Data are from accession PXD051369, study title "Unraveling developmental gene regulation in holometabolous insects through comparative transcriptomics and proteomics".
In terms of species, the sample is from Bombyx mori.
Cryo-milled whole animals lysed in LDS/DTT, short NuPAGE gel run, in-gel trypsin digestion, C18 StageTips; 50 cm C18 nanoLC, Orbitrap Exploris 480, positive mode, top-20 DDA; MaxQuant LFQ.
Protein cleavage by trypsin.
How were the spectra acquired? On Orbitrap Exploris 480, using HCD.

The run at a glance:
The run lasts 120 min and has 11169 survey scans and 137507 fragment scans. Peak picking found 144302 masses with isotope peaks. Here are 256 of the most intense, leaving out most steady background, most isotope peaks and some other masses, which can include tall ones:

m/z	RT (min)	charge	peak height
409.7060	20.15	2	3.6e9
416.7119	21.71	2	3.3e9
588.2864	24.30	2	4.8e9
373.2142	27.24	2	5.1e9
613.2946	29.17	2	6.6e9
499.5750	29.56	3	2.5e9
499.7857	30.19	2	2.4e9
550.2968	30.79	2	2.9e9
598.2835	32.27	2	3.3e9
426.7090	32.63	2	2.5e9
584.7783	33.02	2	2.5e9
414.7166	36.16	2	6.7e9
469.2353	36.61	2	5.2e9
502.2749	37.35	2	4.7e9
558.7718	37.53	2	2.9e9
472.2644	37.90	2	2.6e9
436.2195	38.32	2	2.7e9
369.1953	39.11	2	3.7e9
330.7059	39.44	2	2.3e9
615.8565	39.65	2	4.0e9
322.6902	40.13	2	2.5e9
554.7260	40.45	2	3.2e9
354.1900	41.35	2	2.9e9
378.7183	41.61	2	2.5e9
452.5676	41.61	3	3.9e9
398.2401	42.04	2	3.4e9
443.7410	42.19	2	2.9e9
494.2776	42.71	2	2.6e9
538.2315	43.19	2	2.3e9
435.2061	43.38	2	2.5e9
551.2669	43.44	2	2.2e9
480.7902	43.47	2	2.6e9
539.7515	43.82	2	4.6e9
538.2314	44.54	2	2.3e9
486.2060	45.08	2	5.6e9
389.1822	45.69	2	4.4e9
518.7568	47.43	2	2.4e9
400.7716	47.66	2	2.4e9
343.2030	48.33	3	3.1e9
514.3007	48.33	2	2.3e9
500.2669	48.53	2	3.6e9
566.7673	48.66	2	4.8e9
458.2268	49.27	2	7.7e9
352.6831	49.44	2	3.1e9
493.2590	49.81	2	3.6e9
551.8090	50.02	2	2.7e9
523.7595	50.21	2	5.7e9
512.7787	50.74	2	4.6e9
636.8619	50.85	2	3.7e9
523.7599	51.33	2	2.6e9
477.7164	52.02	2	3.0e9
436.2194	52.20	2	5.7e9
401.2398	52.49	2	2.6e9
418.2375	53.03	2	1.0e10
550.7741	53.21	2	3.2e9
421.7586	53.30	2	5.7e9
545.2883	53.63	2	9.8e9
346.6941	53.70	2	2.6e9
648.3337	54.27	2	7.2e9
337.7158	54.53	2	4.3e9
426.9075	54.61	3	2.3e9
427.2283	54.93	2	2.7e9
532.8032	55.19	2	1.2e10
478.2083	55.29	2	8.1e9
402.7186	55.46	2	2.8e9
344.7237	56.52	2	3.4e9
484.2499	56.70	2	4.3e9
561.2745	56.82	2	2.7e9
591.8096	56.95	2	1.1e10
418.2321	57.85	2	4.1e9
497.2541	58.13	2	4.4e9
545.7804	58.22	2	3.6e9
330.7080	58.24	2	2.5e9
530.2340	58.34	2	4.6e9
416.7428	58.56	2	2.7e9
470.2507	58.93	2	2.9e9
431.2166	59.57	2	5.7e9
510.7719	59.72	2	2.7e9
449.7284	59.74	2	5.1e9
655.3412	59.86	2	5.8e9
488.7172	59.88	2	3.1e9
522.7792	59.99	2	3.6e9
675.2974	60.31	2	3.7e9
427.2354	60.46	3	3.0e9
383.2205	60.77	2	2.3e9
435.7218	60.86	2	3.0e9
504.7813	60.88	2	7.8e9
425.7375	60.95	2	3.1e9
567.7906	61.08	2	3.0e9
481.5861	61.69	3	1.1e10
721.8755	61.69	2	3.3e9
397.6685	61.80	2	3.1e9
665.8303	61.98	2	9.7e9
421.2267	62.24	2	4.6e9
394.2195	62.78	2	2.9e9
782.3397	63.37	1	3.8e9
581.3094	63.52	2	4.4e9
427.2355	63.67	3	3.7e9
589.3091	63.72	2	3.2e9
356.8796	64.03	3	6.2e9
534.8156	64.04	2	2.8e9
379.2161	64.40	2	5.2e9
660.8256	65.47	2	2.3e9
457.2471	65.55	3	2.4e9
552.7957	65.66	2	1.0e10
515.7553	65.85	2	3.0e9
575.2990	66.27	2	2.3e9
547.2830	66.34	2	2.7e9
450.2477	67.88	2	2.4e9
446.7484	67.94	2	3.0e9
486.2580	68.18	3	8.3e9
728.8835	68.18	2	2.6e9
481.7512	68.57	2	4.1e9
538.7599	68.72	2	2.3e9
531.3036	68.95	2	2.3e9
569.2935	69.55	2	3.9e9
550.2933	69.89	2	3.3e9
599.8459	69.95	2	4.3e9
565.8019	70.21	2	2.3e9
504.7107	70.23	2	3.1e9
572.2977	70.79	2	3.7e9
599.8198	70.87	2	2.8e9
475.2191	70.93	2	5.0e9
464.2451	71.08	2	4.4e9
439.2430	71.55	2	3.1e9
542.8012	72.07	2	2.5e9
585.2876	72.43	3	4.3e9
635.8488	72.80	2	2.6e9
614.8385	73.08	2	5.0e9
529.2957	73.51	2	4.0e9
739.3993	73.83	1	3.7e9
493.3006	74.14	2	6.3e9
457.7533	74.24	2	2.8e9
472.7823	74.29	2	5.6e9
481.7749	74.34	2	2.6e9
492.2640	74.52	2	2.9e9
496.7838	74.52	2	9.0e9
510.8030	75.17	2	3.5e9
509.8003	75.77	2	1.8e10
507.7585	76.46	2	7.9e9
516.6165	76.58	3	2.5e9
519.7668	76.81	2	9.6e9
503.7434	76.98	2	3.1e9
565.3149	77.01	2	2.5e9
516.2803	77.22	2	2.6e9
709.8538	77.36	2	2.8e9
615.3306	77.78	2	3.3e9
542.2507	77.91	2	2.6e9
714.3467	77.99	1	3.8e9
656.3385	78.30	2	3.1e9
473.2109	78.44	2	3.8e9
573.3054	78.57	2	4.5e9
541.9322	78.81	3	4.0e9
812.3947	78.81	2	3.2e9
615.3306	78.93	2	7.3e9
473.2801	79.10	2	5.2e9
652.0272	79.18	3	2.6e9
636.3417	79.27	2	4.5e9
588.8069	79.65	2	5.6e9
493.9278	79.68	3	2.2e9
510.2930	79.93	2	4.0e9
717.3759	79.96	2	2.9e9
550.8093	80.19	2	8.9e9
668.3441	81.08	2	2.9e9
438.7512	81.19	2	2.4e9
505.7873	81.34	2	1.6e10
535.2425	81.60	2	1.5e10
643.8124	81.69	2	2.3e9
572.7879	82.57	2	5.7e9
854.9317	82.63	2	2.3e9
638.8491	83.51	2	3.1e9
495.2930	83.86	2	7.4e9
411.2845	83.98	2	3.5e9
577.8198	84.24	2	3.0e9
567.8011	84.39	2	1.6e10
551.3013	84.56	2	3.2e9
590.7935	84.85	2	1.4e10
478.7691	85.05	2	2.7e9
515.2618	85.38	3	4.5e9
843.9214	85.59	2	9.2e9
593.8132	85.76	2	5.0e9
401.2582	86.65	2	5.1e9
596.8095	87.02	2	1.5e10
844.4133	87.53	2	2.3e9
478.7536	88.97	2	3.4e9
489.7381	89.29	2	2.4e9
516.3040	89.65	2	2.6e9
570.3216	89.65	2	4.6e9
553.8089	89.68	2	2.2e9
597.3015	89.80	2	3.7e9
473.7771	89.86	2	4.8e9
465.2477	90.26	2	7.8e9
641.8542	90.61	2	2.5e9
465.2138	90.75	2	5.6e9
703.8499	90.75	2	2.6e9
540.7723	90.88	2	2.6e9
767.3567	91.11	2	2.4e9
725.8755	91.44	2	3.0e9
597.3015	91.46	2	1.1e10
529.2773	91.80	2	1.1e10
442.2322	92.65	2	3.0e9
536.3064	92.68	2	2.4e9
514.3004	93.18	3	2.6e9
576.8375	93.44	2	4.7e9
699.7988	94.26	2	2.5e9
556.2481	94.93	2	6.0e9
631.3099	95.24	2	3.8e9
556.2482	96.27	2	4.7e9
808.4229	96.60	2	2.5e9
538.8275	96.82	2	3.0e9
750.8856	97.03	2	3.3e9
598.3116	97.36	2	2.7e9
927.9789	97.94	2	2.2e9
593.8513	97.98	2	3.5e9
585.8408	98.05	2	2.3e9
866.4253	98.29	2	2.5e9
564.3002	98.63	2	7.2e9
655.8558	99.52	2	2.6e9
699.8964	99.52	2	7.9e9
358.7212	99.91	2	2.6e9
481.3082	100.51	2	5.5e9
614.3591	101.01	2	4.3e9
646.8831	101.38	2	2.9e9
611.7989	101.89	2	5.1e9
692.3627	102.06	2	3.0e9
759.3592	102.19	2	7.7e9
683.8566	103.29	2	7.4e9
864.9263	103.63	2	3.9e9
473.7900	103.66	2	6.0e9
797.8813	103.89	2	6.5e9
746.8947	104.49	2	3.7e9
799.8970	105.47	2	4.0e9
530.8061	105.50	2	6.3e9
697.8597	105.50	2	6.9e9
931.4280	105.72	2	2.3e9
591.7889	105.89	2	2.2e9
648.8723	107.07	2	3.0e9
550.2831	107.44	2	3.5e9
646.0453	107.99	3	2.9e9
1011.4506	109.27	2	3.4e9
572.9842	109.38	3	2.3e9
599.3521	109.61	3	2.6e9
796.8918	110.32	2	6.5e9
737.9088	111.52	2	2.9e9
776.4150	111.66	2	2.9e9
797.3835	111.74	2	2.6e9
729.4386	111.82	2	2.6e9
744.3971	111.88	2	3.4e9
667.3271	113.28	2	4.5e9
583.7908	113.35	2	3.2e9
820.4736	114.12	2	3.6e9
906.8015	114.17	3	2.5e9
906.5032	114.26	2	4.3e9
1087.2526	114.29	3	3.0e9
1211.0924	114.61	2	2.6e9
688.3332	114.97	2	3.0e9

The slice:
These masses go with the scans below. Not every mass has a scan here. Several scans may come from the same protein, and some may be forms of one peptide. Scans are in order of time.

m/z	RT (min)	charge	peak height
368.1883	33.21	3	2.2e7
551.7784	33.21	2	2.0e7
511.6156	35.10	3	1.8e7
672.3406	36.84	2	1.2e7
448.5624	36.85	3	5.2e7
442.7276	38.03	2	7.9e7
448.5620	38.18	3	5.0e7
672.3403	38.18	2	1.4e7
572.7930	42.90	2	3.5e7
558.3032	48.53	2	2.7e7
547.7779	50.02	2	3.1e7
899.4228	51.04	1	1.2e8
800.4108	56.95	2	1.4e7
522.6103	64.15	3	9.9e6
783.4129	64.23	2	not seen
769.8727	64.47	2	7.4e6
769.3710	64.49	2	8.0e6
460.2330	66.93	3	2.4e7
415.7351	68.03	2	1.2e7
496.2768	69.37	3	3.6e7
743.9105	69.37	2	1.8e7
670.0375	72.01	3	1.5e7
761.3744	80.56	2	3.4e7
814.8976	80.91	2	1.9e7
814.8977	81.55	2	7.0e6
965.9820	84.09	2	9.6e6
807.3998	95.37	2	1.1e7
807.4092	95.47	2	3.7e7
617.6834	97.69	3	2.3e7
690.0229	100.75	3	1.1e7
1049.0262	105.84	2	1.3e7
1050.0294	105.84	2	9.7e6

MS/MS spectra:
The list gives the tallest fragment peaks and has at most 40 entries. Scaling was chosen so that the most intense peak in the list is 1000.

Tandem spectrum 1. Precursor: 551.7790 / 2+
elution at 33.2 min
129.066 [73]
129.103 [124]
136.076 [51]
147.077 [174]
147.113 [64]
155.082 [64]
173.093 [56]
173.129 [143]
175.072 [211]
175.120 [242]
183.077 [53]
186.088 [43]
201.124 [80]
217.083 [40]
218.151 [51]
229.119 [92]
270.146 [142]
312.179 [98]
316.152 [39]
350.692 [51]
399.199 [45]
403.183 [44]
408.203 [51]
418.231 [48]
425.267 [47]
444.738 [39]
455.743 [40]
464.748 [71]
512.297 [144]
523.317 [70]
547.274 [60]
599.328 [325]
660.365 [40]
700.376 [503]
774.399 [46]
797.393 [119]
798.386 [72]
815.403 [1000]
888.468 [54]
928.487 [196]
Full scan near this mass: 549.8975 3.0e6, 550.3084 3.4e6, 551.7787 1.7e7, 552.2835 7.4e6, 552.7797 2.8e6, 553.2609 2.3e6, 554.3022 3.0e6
Fragment annotation: y7+ = 815.403, y6+ = 700.376, y5+ = 599.328, y1+ = 175.120, b2+ = 175.072, y8+ = 928.487, a2+ = 147.077, y4+ = 512.297, internal SI-CO = 173.129, b3-H2O+ = 270.146, y7-H2O+ = 797.393, y2+ = 312.179, internal ID = 229.119, internal SI = 201.124, y8++ = 464.748, y6++ = 350.692, y7++ = 408.203, y3+ = 425.267, y7-H2O++ = 399.199, b4+ = 403.183, internal DT = 217.083, y8-H2O++ = 455.743, internal SID = 316.152
Leading candidate: SSIDTSSIHR - 99%

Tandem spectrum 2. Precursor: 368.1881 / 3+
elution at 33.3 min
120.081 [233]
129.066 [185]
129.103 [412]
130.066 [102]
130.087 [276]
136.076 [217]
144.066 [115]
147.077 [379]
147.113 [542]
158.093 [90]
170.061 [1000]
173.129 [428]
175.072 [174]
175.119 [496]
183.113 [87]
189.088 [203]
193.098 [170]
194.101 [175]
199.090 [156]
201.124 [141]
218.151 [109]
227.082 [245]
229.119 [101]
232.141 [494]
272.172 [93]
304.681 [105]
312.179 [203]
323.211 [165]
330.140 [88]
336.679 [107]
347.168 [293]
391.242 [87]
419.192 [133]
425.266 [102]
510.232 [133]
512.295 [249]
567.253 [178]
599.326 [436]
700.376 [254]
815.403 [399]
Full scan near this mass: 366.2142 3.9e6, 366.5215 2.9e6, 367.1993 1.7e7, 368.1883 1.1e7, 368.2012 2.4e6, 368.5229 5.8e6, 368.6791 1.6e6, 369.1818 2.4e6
The same neutral mass as scan 1, in a different charge state and at about the same time. Recurring here: that scan's b2+, y1+, y2+, y3+, y4+, y5+, y6+ and y7+.
Fragment annotation: y1+ = 175.119, y5+ = 599.326, y7+ = 815.403, a2+ = 147.077, y6+ = 700.376, y4+ = 512.295, y2+ = 312.179, b2+ = 175.072, y3+ = 425.266, y1-NH3+ = 158.093
Leading candidate: SSIDTSSIHR - 99%

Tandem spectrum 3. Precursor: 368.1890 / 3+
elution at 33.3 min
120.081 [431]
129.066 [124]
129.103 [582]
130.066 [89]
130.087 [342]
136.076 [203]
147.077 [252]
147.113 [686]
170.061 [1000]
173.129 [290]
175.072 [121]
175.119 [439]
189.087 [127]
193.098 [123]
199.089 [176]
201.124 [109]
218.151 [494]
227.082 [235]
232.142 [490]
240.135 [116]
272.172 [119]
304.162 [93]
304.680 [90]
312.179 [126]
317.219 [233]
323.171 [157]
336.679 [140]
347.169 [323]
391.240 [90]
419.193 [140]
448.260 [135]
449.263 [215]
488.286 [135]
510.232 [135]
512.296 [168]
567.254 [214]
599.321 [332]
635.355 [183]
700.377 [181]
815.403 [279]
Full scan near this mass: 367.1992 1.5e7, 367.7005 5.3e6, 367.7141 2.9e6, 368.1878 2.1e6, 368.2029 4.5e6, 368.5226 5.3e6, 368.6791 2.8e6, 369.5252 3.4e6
Same neutral mass as scan 1, in a different charge state and at about the same time. Shared peaks include scan 1's b2+, y1+, y2+, y4+, y6+ and y7+.
Fragment annotation: y1+ = 175.119, y7+ = 815.403, a2+ = 147.077, y6+ = 700.377, y4+ = 512.296, y2+ = 312.179, b2+ = 175.072
Leading candidate: SSIDTSSIHR - 99%

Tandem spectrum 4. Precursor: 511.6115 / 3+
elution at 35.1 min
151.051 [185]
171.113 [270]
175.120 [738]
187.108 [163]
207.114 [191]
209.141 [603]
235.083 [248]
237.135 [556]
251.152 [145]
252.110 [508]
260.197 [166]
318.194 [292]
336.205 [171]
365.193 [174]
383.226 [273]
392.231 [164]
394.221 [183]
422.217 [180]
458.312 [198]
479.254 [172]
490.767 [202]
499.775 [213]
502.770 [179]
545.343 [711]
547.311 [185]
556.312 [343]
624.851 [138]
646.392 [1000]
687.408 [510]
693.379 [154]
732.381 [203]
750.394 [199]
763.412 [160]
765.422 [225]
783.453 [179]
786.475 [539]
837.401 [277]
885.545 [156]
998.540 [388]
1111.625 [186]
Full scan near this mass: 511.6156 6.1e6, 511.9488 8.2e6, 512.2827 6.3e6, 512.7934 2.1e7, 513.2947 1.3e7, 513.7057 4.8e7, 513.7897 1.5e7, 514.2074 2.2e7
Fragment annotation: y6+ = 646.392, y1+ = 175.120, y5+ = 545.343, internal NH = 252.110, y10+ = 998.540, y11++ = 556.312, y7-H2O++ = 383.226, b2+ = 171.113, y10++ = 499.775, b8-H2O+ = 732.381, y10-H2O++ = 490.767, b8+ = 750.394, y4+ = 458.312, y11+ = 1111.625, y11-H2O++ = 547.311, a4+ = 394.221, b4+ = 422.217, y7+ = 783.453, internal NHL = 365.193, y7++ = 392.231, internal HL = 251.152, y12++ = 624.851
Leading candidate: AVNHLGSAHTSAIVR - 90%

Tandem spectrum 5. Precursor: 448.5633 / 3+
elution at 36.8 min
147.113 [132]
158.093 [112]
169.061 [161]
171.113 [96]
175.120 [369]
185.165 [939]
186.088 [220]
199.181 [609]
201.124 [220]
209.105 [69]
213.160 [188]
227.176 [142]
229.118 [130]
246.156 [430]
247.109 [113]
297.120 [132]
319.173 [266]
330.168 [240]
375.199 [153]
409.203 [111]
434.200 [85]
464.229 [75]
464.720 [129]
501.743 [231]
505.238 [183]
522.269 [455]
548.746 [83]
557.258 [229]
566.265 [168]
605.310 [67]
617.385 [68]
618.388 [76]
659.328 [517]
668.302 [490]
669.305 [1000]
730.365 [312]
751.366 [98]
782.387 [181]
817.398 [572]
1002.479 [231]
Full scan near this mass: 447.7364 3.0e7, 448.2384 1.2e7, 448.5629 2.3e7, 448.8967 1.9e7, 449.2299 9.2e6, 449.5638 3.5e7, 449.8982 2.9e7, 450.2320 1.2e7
Fragment annotation: a2+ = 185.165, y7+ = 817.398, y5+ = 659.328, y4+ = 522.269, y2+ = 246.156, y1+ = 175.120, y6+ = 730.365, y5++ = 330.168, y9++ = 501.743, y9+ = 1002.479, y10-H2O++ = 557.258, internal GQ = 186.088, internal VE-CO = 201.124, b2+ = 213.160, y4-NH3+ = 505.238, y10++ = 566.265, y3+ = 375.199, internal VE = 229.118, y8-NH3++ = 464.720, y1-NH3+ = 158.093, y7++ = 409.203, y8-H2O++ = 464.229, internal AH = 209.105
Leading candidate: IVEGQSAHFEAR - 50% or LVEGQSAHFEAR - 50%
These differ only by I and L, which have the same mass.

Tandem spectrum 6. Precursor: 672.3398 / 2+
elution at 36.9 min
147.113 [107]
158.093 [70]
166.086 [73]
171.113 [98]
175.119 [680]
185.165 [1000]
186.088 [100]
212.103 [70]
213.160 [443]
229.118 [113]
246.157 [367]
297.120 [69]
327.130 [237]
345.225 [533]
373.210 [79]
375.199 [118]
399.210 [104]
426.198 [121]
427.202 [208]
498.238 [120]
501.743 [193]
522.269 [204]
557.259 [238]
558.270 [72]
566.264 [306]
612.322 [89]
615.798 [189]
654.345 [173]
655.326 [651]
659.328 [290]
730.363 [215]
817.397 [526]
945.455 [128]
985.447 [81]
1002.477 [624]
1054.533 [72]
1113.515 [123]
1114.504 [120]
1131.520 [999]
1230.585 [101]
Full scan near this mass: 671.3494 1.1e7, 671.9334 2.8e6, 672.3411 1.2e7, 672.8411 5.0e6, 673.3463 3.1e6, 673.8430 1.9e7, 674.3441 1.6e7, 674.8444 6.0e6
Fragment annotation: a2+ = 185.165, y10+ = 1131.520, y1+ = 175.119, y9+ = 1002.477, y7+ = 817.397, b2+ = 213.160, y2+ = 246.157, y10++ = 566.264, y5+ = 659.328, y10-H2O++ = 557.259, y6+ = 730.363, y4+ = 522.269, y9++ = 501.743, y11++ = 615.798, y8+ = 945.455, y10-H2O+ = 1113.515, y3+ = 375.199, internal VE = 229.118, y11+ = 1230.585, internal GQ = 186.088, y9-NH3+ = 985.447, y1-NH3+ = 158.093
Leading candidate: IVEGQSAHFEAR - 50% or LVEGQSAHFEAR - 50%
These differ only by I and L, which have the same mass.

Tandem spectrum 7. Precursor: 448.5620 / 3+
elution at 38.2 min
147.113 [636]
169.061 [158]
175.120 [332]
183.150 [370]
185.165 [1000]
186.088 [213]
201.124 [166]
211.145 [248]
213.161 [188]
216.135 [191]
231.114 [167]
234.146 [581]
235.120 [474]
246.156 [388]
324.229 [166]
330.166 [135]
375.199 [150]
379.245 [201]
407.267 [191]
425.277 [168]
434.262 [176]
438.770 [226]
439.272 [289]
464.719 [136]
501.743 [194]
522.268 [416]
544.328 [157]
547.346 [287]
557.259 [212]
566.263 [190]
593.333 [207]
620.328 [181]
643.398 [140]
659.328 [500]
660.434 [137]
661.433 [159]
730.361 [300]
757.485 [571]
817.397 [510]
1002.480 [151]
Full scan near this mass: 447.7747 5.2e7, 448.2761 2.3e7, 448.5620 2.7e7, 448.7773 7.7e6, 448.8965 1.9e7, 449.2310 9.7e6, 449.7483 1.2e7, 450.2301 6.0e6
Fragment annotation: a2+ = 185.165, y7+ = 817.397, y5+ = 659.328, y4+ = 522.268, y2+ = 246.156, y1+ = 175.120, y6+ = 730.361, internal GQ = 186.088, y10-H2O++ = 557.259, y9++ = 501.743, y10++ = 566.263, b2+ = 213.161, y9+ = 1002.480, y3+ = 375.199, y8-NH3++ = 464.719, y5++ = 330.166
Leading candidate: IVEGQSAHFEAR - 50% or LVEGQSAHFEAR - 50%
These differ only by I and L, which have the same mass.

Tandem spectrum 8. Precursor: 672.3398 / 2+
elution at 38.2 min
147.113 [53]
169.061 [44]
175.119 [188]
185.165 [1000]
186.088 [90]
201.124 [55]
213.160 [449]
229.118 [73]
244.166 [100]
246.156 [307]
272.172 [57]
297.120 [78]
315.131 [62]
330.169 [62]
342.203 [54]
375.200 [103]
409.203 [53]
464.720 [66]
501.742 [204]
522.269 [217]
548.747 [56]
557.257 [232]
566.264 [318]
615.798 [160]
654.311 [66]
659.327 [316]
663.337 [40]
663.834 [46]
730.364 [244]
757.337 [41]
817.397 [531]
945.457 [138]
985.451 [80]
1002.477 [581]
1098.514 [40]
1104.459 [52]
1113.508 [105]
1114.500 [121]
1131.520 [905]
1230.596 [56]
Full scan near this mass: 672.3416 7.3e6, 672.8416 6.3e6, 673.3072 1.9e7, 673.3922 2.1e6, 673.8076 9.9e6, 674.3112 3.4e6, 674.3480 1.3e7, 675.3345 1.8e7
Fragment annotation: a2+ = 185.165, y10+ = 1131.520, y9+ = 1002.477, y7+ = 817.397, b2+ = 213.160, y10++ = 566.264, y5+ = 659.327, y2+ = 246.156, y6+ = 730.364, y10-H2O++ = 557.257, y4+ = 522.269, y9++ = 501.742, y1+ = 175.119, y11++ = 615.798, y8+ = 945.457, y10-NH3+ = 1114.500, y10-H2O+ = 1113.508, y3+ = 375.200, internal GQ = 186.088, y9-NH3+ = 985.451, internal EGQ-H2O = 297.120, internal VE = 229.118, y8-NH3++ = 464.720, internal EGQ = 315.131, y11+ = 1230.596, internal VE-CO = 201.124, b3+ = 342.203, y7++ = 409.203, precursor-NH3++ = 663.834, precursor-H2O++ = 663.337, b10+ = 1098.514
Leading candidate: IVEGQSAHFEAR - 50% or LVEGQSAHFEAR - 50%
These differ only by I and L, which have the same mass.

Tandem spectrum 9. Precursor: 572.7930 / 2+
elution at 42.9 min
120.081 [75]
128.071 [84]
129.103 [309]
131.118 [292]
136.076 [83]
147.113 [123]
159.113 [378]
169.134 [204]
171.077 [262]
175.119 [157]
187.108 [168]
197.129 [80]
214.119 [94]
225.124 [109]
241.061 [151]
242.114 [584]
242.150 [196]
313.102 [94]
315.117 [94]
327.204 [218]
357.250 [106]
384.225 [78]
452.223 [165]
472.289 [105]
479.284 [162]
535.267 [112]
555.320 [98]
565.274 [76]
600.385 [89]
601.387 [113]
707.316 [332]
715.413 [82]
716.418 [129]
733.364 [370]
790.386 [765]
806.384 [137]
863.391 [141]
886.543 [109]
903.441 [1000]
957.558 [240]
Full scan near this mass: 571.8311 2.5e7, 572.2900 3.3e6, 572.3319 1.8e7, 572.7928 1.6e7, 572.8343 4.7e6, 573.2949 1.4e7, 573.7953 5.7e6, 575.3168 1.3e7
Fragment annotation: y8+ = 903.441, y6+ = 707.316, b2+ = 242.150, y8++ = 452.223, y1+ = 175.119, y7+ = 806.384, y4+ = 535.267, b2-NH3+ = 225.124
Leading candidate: LQPVGDQTMR - 99%

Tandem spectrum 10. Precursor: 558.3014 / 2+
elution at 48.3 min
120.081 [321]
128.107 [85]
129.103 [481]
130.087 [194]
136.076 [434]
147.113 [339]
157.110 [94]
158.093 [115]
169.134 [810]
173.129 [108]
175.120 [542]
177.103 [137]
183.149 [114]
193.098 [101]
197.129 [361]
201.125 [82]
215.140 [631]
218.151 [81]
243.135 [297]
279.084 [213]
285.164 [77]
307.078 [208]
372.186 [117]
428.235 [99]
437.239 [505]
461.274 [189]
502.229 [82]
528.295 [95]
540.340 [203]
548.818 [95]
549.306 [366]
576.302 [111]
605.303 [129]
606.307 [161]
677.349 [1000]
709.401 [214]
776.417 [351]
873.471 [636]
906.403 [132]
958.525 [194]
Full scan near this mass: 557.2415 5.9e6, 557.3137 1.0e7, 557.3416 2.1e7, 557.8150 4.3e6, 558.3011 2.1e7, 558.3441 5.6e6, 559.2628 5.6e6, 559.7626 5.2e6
Fragment annotation: y6+ = 677.349, internal PV-CO = 169.134, y8+ = 873.471, a2+ = 215.140, y8++ = 437.239, y1-H2O+ = 129.103, internal PV = 197.129, y7+ = 776.417, y1+ = 147.113, b2+ = 243.135, y1-NH3+ = 130.087, y4+ = 461.274, y5+ = 576.302, internal VT-CO = 173.129, y8-H2O++ = 428.235, internal VT = 201.125
Leading candidate: LEPVTDSNLK - 99%

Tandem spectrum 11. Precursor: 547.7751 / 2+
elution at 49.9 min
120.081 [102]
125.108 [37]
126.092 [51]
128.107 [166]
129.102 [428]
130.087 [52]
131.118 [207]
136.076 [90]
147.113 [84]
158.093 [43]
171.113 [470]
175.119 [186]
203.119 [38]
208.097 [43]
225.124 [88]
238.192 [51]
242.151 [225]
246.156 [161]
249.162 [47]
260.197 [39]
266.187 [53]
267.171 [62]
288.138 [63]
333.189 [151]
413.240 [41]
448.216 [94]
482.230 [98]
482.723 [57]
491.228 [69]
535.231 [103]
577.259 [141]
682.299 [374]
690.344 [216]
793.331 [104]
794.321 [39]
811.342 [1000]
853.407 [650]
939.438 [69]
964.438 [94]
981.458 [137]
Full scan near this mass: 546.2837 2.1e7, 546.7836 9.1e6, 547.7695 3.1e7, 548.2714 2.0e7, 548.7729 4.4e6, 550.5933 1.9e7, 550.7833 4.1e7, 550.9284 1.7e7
Fragment annotation: y7+ = 853.407, b2+ = 242.151, y6+ = 690.344, y1+ = 175.119, y3+ = 333.189, y5+ = 577.259, y8+ = 981.458, y8-H2O++ = 482.230, y4+ = 448.216, y8-NH3+ = 964.438, immonium Y = 136.076, b2-NH3+ = 225.124, y8-NH3++ = 482.723, y1-NH3+ = 158.093
Leading candidate: IQYLEDASR - 90%

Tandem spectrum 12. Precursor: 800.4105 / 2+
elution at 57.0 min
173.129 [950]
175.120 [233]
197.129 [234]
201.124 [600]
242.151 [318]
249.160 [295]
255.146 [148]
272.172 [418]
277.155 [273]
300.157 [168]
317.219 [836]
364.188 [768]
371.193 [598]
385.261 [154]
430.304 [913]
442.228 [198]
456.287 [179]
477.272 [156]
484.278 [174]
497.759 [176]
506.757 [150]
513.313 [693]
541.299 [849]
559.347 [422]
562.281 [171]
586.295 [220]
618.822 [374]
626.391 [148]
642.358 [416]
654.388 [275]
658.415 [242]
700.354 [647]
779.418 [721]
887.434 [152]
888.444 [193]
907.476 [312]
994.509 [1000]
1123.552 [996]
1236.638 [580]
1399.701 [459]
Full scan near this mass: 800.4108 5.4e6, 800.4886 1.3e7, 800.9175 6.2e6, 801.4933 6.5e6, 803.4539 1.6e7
Fragment annotation: y9+ = 994.509, y10+ = 1123.552, a2+ = 173.129, b3+ = 364.188, y7+ = 779.418, y5+ = 513.313, y12++ = 700.354, b2+ = 201.124, internal EGAL = 371.193, y11+ = 1236.638, y12+ = 1399.701, y2+ = 272.172, y6+ = 642.358, y11++ = 618.822, internal GAL = 242.151, y8+ = 907.476, internal IY-CO = 249.160, internal IY = 277.155, y1+ = 175.120, y9++ = 497.759, y10++ = 562.281, b4+ = 477.272, y3+ = 385.261, y2-NH3+ = 255.146
Leading candidate: SIYLESQHEGALPR - 99%

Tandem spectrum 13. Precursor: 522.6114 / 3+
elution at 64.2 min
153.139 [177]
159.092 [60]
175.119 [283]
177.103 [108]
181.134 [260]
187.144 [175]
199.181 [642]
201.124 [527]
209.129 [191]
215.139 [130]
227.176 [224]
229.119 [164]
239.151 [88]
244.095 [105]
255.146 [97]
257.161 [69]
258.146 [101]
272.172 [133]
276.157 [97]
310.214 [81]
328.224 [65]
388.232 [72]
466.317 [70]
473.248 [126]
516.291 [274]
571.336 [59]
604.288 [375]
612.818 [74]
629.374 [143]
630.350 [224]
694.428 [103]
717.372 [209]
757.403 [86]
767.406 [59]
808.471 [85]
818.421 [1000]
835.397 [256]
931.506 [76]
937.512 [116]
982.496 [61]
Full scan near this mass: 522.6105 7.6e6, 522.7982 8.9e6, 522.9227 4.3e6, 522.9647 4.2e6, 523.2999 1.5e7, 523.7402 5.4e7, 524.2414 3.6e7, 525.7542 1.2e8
Fragment annotation: a2+ = 201.124, y6+ = 630.350, b2+ = 229.119, y2-H2O+ = 258.146, y2+ = 276.157, y11++ = 612.818, y9+ = 982.496, y7+ = 767.406
Leading candidate: DLILESQHPSGLEK - 90%
Likely also present: IITIMSNPR, charge 2, m/z 522.80; its peaks: y1+ = 175.119, b2+ = 227.176, y2+ = 272.172, b3+ = 328.224, y4+ = 473.248, y5+ = 604.288, y6+ = 717.372, y7+ = 818.421, y8+ = 931.506

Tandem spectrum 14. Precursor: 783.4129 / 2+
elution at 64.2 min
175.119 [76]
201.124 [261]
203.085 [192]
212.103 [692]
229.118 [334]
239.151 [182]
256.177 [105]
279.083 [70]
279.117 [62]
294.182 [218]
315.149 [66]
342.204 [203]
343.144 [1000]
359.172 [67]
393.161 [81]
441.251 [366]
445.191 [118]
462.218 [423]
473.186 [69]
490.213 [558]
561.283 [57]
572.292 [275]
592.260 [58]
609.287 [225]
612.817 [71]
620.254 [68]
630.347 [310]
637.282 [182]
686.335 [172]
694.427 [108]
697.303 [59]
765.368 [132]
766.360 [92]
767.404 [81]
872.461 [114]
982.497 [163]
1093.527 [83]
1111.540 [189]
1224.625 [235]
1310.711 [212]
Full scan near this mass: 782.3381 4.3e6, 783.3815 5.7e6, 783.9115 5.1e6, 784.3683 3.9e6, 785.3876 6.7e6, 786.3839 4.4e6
The same neutral mass as scan 13, at another charge and at about the same time. Recurring here: scan 13's b2+, y6+, y7+, y9+ and y11++.
Fragment annotation: b2+ = 229.118, y6+ = 630.347, a2+ = 201.124, y11+ = 1224.625, b3+ = 342.204, y10+ = 1111.540, y9+ = 982.497, y10-H2O+ = 1093.527, y7+ = 767.404, y11++ = 612.817
Leading candidate: DLILESQHPSGLEK - 90%

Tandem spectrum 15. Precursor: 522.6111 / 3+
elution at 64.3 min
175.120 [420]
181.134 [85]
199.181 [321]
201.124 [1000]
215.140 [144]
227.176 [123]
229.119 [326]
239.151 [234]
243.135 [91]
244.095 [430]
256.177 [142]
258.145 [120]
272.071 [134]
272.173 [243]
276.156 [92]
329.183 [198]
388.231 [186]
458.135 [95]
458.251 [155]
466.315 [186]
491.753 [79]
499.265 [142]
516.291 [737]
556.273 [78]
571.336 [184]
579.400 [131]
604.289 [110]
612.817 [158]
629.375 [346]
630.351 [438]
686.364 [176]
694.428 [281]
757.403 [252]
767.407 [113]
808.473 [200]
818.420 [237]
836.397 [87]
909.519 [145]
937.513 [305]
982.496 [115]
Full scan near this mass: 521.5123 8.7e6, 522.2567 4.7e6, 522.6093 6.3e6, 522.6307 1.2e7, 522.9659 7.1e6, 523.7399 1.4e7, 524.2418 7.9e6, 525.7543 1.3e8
Same neutral mass as scan 14, at another charge and at about the same time. The peaks in common include that scan's b2+, y6+, y7+, y9+ and y11++.
Fragment annotation: a2+ = 201.124, y6+ = 630.351, b2+ = 229.119, y11++ = 612.817, y2-H2O+ = 258.145, y9+ = 982.496, y7+ = 767.407, y2+ = 276.156, y9++ = 491.753, y10++ = 556.273
Leading candidate: DLILESQHPSGLEK - 99%
Likely also present: VRPLLDNEIQNVR, charge 3, m/z 522.63; its peaks: y1+ = 175.120, b2+ = 256.177, y3+ = 388.231, b4+ = 466.315, y4+ = 516.291, b5+ = 579.400, y5+ = 629.375, b6+ = 694.428, b7+ = 808.473, b8+ = 937.513

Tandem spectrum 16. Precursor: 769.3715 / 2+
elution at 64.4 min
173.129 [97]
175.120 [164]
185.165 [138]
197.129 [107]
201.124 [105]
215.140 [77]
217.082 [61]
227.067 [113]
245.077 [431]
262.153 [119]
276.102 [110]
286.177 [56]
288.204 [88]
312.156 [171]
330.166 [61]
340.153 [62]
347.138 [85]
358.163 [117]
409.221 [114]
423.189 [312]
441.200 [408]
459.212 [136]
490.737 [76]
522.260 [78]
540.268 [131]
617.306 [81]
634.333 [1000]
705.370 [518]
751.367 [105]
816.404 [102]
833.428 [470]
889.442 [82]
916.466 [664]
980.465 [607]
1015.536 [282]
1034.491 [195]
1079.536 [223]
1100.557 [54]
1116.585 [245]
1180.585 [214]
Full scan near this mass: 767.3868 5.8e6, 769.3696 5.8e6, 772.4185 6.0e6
Fragment annotation: y5+ = 634.333, y8-CH4SO+ = 916.466, y8+ = 980.465, y6+ = 705.370, y7+ = 833.428, b2+ = 245.077, b4-H2O+ = 441.200, y9-CH4SO+ = 1015.536, y10-CH4SO+ = 1116.585, y9+ = 1079.536, y10+ = 1180.585, y1+ = 175.120, b4+ = 459.212, y9++ = 540.268, y2+ = 262.153, b3+ = 358.163, y3+ = 409.221, b2-H2O+ = 227.067, internal M(+15.99)Q = 276.102, internal IT-H2O = 197.129, internal TV = 201.124, y7-NH3+ = 816.404, internal TV-CO = 173.129, internal M(+15.99)QA = 347.138, y5-NH3+ = 617.306, internal IT = 215.140, y8++ = 490.737, b3-H2O+ = 340.153, a3+ = 330.166, a2+ = 217.082
Leading candidate: EDITVM(+15.99)QAPQFSR - 99%

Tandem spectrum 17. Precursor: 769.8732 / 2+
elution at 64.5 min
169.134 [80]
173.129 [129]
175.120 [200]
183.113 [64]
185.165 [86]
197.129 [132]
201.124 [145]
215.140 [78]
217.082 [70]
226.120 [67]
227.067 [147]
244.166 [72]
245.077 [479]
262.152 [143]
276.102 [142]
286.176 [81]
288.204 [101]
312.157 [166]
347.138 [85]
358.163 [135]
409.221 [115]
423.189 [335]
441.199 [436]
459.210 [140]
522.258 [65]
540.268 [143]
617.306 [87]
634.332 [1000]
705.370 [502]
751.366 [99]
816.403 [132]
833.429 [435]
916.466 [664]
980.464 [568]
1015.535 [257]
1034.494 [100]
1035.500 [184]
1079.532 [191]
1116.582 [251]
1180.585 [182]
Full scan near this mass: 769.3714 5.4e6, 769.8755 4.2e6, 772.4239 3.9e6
Fragment annotation: y5+ = 634.332, y8-CH4SO+ = 916.466, y8+ = 980.464, y6+ = 705.370, b2+ = 245.077, b4-H2O+ = 441.199, y7+ = 833.429, y9-CH4SO+ = 1015.535, y10-CH4SO+ = 1116.582, y1+ = 175.120, y9+ = 1079.532, y10+ = 1180.585, b2-H2O+ = 227.067, internal TV = 201.124, y9++ = 540.268, y2+ = 262.152, internal M(+15.99)Q = 276.102, b4+ = 459.210, b3+ = 358.163, internal IT-H2O = 197.129, y7-NH3+ = 816.403, internal TV-CO = 173.129, y3+ = 409.221, y5-NH3+ = 617.306, internal M(+15.99)QA = 347.138, internal IT = 215.140, a2+ = 217.082, internal PQ = 226.120, internal TV-H2O = 183.113
Leading candidate: EDITVM(+15.99)QAPQFSR isolated at M+1 - 99%

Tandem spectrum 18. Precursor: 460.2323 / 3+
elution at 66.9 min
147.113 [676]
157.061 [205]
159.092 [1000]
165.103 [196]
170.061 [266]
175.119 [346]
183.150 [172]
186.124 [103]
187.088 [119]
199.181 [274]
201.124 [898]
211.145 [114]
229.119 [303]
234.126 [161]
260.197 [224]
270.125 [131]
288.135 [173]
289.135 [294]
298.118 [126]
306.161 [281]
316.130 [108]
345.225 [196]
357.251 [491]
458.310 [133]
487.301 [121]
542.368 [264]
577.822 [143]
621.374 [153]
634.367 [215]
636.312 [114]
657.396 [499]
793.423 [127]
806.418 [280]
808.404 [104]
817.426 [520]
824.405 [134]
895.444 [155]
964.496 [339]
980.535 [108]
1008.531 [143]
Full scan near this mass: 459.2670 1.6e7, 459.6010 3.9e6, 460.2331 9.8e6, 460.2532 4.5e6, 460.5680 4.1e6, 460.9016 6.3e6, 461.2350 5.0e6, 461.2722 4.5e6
Fragment annotation: immonium W = 159.092, a2+ = 201.124, y1+ = 147.113, y7+ = 817.426, y6+ = 657.396, y3+ = 357.251, y8+ = 964.496, b2+ = 229.119, y5+ = 542.368, y2+ = 260.197, internal EW-CO = 288.135, internal PI-CO = 183.150, internal EW-H2O = 298.118, internal PI = 211.145, internal EW = 316.130, internal GK = 186.124
Leading candidate: VEWFC(+57.02)N(+0.98)GKPIK - 99%

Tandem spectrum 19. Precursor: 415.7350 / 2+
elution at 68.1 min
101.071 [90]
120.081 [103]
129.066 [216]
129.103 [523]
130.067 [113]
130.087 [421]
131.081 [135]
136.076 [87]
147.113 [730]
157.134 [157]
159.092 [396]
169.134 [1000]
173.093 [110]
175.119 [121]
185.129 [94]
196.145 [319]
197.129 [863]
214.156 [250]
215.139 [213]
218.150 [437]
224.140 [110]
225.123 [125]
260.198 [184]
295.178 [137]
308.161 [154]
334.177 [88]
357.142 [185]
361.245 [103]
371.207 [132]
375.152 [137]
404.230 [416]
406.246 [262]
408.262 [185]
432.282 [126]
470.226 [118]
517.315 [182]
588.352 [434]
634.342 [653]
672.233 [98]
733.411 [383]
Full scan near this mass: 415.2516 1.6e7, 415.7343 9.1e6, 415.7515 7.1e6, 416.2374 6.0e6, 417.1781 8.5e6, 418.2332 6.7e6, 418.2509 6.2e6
Fragment annotation: a2+ = 169.134, b2+ = 197.129, y1+ = 147.113, y6+ = 634.342, y1-H2O+ = 129.103, y1-NH3+ = 130.087, y7+ = 733.411, internal TL = 215.139, y2+ = 260.198, internal SDAT = 375.152, y4+ = 432.282, b5+ = 470.226, internal AT = 173.093, y3+ = 361.245
Leading candidate: PVSDATLK - 99%

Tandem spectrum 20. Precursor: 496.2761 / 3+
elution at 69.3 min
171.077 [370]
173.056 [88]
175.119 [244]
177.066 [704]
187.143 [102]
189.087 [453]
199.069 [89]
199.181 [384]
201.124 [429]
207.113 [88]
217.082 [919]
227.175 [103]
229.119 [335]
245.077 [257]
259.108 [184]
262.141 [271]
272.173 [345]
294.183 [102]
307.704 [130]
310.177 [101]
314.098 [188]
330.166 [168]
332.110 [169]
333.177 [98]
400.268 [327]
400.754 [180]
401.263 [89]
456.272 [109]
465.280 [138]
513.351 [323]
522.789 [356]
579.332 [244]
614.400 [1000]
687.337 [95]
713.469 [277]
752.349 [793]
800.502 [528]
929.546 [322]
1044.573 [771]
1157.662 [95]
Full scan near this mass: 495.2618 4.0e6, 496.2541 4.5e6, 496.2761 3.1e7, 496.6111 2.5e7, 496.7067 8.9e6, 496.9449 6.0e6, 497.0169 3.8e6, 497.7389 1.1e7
Fragment annotation: y5+ = 614.400, b2+ = 217.082, y9+ = 1044.573, y7+ = 800.502, a2+ = 189.087, internal VT = 201.124, internal II-CO = 199.181, y9++ = 522.789, y2+ = 272.173, internal DI = 229.119, y3+ = 400.268, y4+ = 513.351, y8+ = 929.546, y6+ = 713.469, internal DE = 245.077, y1+ = 175.119, y10++ = 579.332, internal DES-H2O = 314.098, y7++ = 400.754, internal DES = 332.110, b3+ = 330.166, y8++ = 465.280, y5++ = 307.704, y8-H2O++ = 456.272, internal II = 227.175, y10+ = 1157.662, b2-H2O+ = 199.069
Leading candidate: TDIIDESVTIKPR - 99%

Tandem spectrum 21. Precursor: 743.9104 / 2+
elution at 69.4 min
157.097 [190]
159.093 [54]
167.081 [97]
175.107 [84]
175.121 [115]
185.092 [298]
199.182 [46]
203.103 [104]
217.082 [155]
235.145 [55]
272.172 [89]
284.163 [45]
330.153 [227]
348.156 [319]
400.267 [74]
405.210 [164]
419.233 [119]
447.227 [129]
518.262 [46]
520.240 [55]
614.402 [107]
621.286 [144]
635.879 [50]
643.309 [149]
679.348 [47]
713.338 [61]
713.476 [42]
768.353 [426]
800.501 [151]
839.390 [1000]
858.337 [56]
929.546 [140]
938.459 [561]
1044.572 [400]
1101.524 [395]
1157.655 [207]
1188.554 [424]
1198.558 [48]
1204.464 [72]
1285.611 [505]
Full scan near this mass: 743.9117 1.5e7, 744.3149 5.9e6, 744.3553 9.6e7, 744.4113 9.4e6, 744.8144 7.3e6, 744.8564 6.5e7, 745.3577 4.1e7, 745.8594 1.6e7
The same neutral mass as scan 20, in a different charge state and at about the same time. Shared peaks include that scan's y2+, y3+, y5+, y6+, y7+, y8+, y9+ and y10+.
Fragment annotation: y9+ = 1044.572, y10+ = 1157.655, b2+ = 217.082, y7+ = 800.501, y8+ = 929.546, y1+ = 175.121, y5+ = 614.402, y2+ = 272.172, y3+ = 400.267, y11++ = 635.879, y6+ = 713.476
Leading candidate: TDIIDESVTIKPR - 99%

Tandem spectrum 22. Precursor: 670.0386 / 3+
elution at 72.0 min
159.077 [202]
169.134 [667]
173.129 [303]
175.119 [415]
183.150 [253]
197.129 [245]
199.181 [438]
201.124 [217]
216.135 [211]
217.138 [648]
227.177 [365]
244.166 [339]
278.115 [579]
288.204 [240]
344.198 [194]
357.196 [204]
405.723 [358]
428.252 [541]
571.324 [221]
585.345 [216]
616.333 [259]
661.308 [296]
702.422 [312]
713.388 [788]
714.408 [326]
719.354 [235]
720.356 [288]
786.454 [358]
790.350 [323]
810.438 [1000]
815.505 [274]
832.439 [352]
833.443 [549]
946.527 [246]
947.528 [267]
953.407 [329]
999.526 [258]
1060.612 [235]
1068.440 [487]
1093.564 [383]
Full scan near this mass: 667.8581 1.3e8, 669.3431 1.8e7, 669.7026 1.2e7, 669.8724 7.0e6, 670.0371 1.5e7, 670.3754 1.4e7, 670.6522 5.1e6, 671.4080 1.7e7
Fragment annotation: y8+ = 810.438, y7+ = 713.388, b7+ = 786.454, y8++ = 405.723, y6+ = 616.333, internal PVFVQ = 571.324, b2+ = 216.135, y7++ = 357.196, internal PVF = 344.198
Leading candidate: SKPVFVQPLSNPPPVSEGK isolated at M+1 - 90%

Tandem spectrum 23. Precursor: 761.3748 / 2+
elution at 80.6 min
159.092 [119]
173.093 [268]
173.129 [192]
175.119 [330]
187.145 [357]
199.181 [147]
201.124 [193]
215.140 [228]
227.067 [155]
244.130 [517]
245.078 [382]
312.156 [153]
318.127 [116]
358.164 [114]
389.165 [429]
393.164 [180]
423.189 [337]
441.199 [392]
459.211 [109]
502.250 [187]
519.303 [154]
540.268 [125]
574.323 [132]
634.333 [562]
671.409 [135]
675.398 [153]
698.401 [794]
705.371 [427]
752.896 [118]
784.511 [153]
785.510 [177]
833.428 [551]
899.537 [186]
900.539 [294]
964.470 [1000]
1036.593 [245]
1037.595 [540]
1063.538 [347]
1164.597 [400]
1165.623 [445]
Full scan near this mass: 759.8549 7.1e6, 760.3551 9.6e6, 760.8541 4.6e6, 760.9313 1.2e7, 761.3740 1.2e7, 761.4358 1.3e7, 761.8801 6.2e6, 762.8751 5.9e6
Against scan 16, this peptide measures about 15.99 Da lighter. The peaks in common include that scan's b2+, b3+, b4+, y1+, y5+, y6+ and y7+. Moved by the same mass: that scan's y8+ to 964.470, y9+ to 1063.538, y10+ to 1164.597.
Fragment annotation: y8+ = 964.470, y5+ = 634.333, y7+ = 833.428, y6+ = 705.371, y10+ = 1164.597, b4-H2O+ = 441.199, b2+ = 245.078, internal IT-CO = 187.145, y9+ = 1063.538, y1+ = 175.119, internal IT = 215.140, internal TV = 201.124, internal TV-CO = 173.129, b2-H2O+ = 227.067, b5-H2O+ = 540.268, b3+ = 358.164, b4+ = 459.211
Leading candidate: EDITVMQAPQFSR - 99%
Likely also present: TAALQHDLALALQR, charge 2, m/z 760.93; its peaks: b2+ = 173.093, b3+ = 244.130, y7+ = 784.511, y8+ = 899.537, y9+ = 1036.593

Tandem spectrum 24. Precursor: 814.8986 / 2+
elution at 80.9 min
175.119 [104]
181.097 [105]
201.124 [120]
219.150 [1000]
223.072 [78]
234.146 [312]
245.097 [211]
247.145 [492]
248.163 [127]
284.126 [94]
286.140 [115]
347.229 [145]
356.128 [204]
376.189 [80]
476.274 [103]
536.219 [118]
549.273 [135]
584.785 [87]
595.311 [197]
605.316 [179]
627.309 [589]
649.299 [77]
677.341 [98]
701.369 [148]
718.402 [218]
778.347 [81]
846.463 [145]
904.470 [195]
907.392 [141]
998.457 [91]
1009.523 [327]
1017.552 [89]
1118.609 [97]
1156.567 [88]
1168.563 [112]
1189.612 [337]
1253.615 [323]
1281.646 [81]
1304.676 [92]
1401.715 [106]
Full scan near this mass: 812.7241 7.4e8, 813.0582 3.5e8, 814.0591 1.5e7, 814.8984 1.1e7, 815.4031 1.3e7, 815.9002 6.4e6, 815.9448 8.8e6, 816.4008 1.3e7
Fragment annotation: a2+ = 219.150, y10++ = 627.309, b2+ = 247.145, y10-CH4SO+ = 1189.612, y8+ = 1009.523, y10+ = 1253.615, y2+ = 234.146, y6+ = 718.402, internal PM(+15.99) = 245.097, y10-CH4SO++ = 595.311, y5+ = 605.316, y6-NH3+ = 701.369, y3+ = 347.229, y7+ = 846.463, internal IS = 201.124, internal PM(+15.99)YQ = 536.219, y4+ = 476.274, y9+ = 1156.567, internal PM(+15.99)YQIE = 778.347, b3+ = 376.189
Leading candidate: FVEPM(+15.99)YQIEEISK - 99%
Likely also present: EVPGETINLQTC(+57.02)LR, charge 2, m/z 815.42; its peaks: y1+ = 175.119, y5+ = 677.341, y7+ = 904.470, y8+ = 1017.552, y9+ = 1118.609, y11+ = 1304.676, y12+ = 1401.715

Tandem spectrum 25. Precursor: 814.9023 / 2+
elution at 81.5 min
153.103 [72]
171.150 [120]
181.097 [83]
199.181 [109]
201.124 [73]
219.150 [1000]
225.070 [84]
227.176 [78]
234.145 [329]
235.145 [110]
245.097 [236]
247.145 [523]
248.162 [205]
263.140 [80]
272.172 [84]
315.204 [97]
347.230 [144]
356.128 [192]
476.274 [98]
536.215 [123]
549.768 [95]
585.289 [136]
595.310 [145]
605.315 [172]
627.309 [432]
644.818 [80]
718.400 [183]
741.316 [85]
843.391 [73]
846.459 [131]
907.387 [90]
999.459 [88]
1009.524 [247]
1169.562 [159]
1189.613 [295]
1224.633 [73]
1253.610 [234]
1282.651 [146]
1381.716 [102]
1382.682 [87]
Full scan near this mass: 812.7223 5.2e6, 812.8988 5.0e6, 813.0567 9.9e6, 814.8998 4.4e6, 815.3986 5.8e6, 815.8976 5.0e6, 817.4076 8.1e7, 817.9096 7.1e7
Same precursor as scan 24. Recurring here: scan 24's y3+, y4+, y5+, y6+, y7+, y8+, y10+ and y10++.
Fragment annotation: a2+ = 219.150, b2+ = 247.145, y10++ = 627.309, y2+ = 234.145, y10-CH4SO+ = 1189.613, y8+ = 1009.524, internal PM(+15.99) = 245.097, y10+ = 1253.610, y6+ = 718.400, y5+ = 605.315, y10-CH4SO++ = 595.310, y3+ = 347.230, y7+ = 846.459, internal PM(+15.99)YQ = 536.215, y4+ = 476.274, internal IS = 201.124
Leading candidate: FVEPM(+15.99)YQIEEISK - 99%

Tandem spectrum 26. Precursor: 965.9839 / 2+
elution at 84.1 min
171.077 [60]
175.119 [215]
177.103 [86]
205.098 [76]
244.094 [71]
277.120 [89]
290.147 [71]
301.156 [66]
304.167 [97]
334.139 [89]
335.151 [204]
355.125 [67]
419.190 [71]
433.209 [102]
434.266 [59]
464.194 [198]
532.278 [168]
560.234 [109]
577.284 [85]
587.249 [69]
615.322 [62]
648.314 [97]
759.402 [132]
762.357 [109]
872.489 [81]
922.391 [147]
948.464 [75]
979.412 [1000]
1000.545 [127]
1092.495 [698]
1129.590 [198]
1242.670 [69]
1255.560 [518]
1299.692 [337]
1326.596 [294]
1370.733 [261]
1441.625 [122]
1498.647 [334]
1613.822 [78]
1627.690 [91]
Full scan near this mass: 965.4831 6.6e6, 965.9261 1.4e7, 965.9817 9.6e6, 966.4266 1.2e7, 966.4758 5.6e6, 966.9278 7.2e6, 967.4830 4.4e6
Fragment annotation: y11+ = 1299.692, y12+ = 1370.733, y1+ = 175.119, y9+ = 1129.590, y4+ = 532.278, y6+ = 759.402, y8+ = 1000.545, b5+ = 560.234, y7+ = 872.489, y14+ = 1613.822, y2+ = 290.147, y3+ = 419.190, y10+ = 1242.670, b2-H2O+ = 171.077
Leading candidate: STQNEAGLEQIQVLEDR isolated at M+1 - 99%

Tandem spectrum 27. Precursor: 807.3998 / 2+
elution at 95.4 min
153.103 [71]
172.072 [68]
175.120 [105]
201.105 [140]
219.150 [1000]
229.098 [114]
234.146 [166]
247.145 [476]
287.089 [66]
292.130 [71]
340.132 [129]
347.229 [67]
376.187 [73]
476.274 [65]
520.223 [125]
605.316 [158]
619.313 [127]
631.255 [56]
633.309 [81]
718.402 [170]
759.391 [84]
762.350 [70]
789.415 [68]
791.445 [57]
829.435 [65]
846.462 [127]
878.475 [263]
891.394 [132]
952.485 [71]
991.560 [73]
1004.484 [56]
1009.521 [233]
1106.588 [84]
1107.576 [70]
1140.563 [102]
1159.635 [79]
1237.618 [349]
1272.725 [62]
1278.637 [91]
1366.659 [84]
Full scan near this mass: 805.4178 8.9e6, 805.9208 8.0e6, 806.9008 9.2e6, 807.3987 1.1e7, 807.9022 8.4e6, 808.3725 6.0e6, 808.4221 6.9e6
Fragment annotation: a2+ = 219.150, b2+ = 247.145, y10+ = 1237.618, y8+ = 1009.521, y6+ = 718.402, y2+ = 234.146, y5+ = 605.316, y7+ = 846.462, y10++ = 619.313, internal PMYQ = 520.223, y9+ = 1140.563, y11+ = 1366.659, internal PMYQI = 633.309, b3+ = 376.187, internal YQ = 292.130, internal PMYQIE = 762.350, y3+ = 347.229, y7-NH3+ = 829.435, y4+ = 476.274
Leading candidate: FVEPMYQIEEISK isolated at M+1 - 99%

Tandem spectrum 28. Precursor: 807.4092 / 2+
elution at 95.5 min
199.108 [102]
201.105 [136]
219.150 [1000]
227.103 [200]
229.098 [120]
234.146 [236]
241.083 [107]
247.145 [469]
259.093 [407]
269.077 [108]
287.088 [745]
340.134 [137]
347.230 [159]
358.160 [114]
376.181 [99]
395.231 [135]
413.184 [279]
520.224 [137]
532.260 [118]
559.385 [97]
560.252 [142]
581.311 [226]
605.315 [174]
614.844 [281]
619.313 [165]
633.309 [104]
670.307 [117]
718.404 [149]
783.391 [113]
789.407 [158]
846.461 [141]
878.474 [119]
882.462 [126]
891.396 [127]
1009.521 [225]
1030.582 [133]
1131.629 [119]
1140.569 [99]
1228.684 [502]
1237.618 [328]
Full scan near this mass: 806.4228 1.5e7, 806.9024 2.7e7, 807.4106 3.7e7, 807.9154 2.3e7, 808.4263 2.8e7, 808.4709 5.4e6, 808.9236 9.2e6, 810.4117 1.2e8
Fragment annotation: a2+ = 219.150, b2+ = 247.145, y10+ = 1237.618, y2+ = 234.146, y8+ = 1009.521, y5+ = 605.315, y10++ = 619.313, y3+ = 347.230, y6+ = 718.404, y7+ = 846.461, internal PMYQ = 520.224, internal PMYQI = 633.309, y9+ = 1140.569
Leading candidate: FVEPMYQIEEISK isolated at M+1 - 90%

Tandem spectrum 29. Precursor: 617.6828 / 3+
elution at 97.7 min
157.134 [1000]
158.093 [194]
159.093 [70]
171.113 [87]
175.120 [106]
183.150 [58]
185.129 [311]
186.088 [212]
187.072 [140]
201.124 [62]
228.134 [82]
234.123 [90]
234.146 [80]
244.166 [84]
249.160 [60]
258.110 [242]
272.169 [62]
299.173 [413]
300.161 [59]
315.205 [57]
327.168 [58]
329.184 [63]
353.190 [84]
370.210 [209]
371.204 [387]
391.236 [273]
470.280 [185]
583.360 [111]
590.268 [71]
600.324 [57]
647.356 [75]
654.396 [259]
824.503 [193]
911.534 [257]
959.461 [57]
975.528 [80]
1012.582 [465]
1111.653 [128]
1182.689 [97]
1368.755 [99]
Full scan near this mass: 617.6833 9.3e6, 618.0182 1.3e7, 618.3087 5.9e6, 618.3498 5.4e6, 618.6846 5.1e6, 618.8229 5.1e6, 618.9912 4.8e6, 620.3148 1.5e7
Fragment annotation: a2+ = 157.134, y10+ = 1012.582, b3+ = 299.173, y3+ = 371.204, b2+ = 185.129, y6+ = 654.396, y9+ = 911.534, internal GEA = 258.110, internal NA = 186.088, b4+ = 370.210, internal NA-CO = 158.093, y8+ = 824.503, internal GE = 187.072, y11+ = 1111.653, y5+ = 583.360, y14+ = 1368.755, y12+ = 1182.689, internal LG = 171.113, internal IN = 228.134, y2+ = 234.146, internal SGIA = 329.184, internal VT = 201.124
Leading candidate: AINALGEAVTSGIAIVHSK - 99%

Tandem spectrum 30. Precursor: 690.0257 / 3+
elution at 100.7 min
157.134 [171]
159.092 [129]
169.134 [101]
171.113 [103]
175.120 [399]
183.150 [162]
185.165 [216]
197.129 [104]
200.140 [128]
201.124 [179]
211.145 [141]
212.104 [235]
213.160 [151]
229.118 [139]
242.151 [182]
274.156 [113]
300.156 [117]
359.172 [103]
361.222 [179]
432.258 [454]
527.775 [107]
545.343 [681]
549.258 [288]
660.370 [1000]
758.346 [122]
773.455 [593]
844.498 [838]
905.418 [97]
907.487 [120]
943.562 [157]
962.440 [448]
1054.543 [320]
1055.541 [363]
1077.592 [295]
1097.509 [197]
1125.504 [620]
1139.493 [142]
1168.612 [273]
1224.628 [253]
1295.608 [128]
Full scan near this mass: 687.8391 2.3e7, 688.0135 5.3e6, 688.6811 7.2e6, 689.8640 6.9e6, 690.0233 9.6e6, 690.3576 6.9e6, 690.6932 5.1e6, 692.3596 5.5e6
Fragment annotation: y6+ = 660.370, y8+ = 844.498, y5+ = 545.343, b9+ = 1125.504, y7+ = 773.455, y4+ = 432.258, b8+ = 962.440, y1+ = 175.120, a9+ = 1097.509, b2+ = 242.151, y3+ = 361.222, internal LD-CO = 201.124, y9+ = 943.562, internal LD = 229.118, b11+ = 1295.608, b6+ = 758.346, internal ALD = 300.156, internal VA = 171.113, b7+ = 905.418
Leading candidate: IQTYHDFGYVALDIASVR - 99%

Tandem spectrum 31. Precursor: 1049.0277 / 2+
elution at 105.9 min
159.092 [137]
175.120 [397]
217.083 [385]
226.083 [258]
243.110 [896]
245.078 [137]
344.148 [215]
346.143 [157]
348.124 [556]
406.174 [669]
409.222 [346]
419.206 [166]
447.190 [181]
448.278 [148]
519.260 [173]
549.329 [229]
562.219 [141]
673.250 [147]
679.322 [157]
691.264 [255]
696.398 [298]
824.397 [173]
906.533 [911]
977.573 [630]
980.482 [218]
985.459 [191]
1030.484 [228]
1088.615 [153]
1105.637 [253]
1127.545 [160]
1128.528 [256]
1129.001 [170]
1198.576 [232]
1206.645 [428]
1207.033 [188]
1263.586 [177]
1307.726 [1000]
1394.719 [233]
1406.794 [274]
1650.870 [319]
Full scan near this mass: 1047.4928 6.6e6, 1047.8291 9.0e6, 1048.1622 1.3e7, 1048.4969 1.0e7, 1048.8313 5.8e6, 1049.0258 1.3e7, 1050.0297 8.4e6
Fragment annotation: y12+ = 1307.726, y8+ = 906.533, y9+ = 977.573, b3+ = 348.124, b2+ = 217.083, y15+ = 1650.870, y6+ = 696.398, y13+ = 1406.794, b6+ = 691.264, y10+ = 1105.637, y5+ = 549.329, internal VDE = 344.148, b4+ = 447.190, internal DMV = 346.143, y4+ = 448.278, b6-H2O+ = 673.250, b5+ = 562.219, internal DE = 245.078
Leading candidate: TDMVDEVTTQAPIFTTSLK - 99%

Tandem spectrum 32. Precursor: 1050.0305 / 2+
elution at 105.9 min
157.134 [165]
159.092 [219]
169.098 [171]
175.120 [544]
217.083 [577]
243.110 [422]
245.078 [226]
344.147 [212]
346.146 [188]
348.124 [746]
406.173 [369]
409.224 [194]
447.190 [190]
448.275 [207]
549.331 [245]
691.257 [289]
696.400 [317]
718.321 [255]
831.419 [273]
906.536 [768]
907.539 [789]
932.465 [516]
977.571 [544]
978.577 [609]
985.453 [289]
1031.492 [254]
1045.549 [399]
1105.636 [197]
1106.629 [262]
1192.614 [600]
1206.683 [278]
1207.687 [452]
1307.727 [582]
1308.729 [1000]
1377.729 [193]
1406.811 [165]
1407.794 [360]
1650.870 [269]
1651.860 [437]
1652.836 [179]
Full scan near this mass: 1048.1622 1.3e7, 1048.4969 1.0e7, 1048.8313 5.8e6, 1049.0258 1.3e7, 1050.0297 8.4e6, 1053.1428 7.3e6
Fragment annotation: y12+ M+1 = 1308.729, y8+ M+1 = 907.539, y8+ = 906.536, b3+ = 348.124, y9+ M+1 = 978.577, y12+ = 1307.727, b2+ = 217.083, y9+ = 977.571, y17-NH3++ = 932.465, y11+ M+1 = 1207.687, y15+ M+1 = 1651.860, y6+ = 696.400, b6+ = 691.257, y11+ = 1206.683, y15+ = 1650.870, y5+ = 549.331, internal VDE = 344.147, y4+ = 448.275, y10+ = 1105.636, b4+ = 447.190, internal DMV = 346.146, y13+ = 1406.811
Leading candidate: TDMVDEVTTQAPIFTTSLK isolated at M+2 - 99%

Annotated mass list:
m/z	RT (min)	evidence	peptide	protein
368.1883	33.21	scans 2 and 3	SSIDTSSIHR	Bmkettin
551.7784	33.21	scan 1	SSIDTSSIHR	Bmkettin
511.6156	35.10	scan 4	AVNHLGSAHTSAIVR	Bmkettin
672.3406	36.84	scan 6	IVEGQSAHFEAR (I or L uncertain)	Bmkettin
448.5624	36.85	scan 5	IVEGQSAHFEAR (I or L uncertain)	Bmkettin
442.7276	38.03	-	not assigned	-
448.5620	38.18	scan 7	IVEGQSAHFEAR (I or L uncertain)	Bmkettin
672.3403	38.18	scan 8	IVEGQSAHFEAR (I or L uncertain)	Bmkettin
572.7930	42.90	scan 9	LQPVGDQTMR	Bmkettin
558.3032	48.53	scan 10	LEPVTDSNLK	Bmkettin
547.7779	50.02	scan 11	IQYLEDASR	Bmkettin
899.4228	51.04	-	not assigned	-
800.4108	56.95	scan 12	SIYLESQHEGALPR	Bmkettin
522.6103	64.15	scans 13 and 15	DLILESQHPSGLEK	Bmkettin
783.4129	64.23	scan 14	DLILESQHPSGLEK	Bmkettin
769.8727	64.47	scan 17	EDITVM(+15.99)QAPQFSR isolated at M+1	Bmkettin
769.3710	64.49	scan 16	EDITVM(+15.99)QAPQFSR	Bmkettin
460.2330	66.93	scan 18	VEWFC(+57.02)N(+0.98)GKPIK	Bmkettin
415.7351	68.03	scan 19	PVSDATLK	Bmkettin
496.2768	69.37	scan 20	TDIIDESVTIKPR	Bmkettin
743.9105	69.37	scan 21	TDIIDESVTIKPR	Bmkettin
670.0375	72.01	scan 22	SKPVFVQPLSNPPPVSEGK isolated at M+1	Bmkettin
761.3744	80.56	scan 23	EDITVMQAPQFSR	Bmkettin
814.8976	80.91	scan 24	FVEPM(+15.99)YQIEEISK	Bmkettin
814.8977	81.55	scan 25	FVEPM(+15.99)YQIEEISK	Bmkettin
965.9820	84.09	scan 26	STQNEAGLEQIQVLEDR isolated at M+1	Bmkettin
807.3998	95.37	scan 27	FVEPMYQIEEISK isolated at M+1	Bmkettin
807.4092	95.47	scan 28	FVEPMYQIEEISK isolated at M+1	Bmkettin
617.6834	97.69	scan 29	AINALGEAVTSGIAIVHSK	Bmkettin
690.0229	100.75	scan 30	IQTYHDFGYVALDIASVR	Bmkettin
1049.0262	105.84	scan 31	TDMVDEVTTQAPIFTTSLK	Bmkettin
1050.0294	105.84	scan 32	TDMVDEVTTQAPIFTTSLK isolated at M+2	Bmkettin

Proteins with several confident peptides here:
- Scans 1, 2, 3, 4, 5, 6, 7, 8, 9, 10, 11, 12, 13, 14, 15, 16, 17, 18, 19, 20, 21, 22, 23, 24, 25, 26, 27, 28, 29, 30, 31 and 32: 18 peptides of KETTIN (Bmkettin, Q8T103). These scans cover residues 1021-1029, 1056-1067, 1093-1110, 1140-1149, 1163-1194, 1255-1269, 1304-1316, 1335-1355, 1408-1421, 1434-1446, 1469-1478, 1546-1562, 1568-1586, 1604-1611, 1655-1673 and 1675-1688 of its 4816 residues.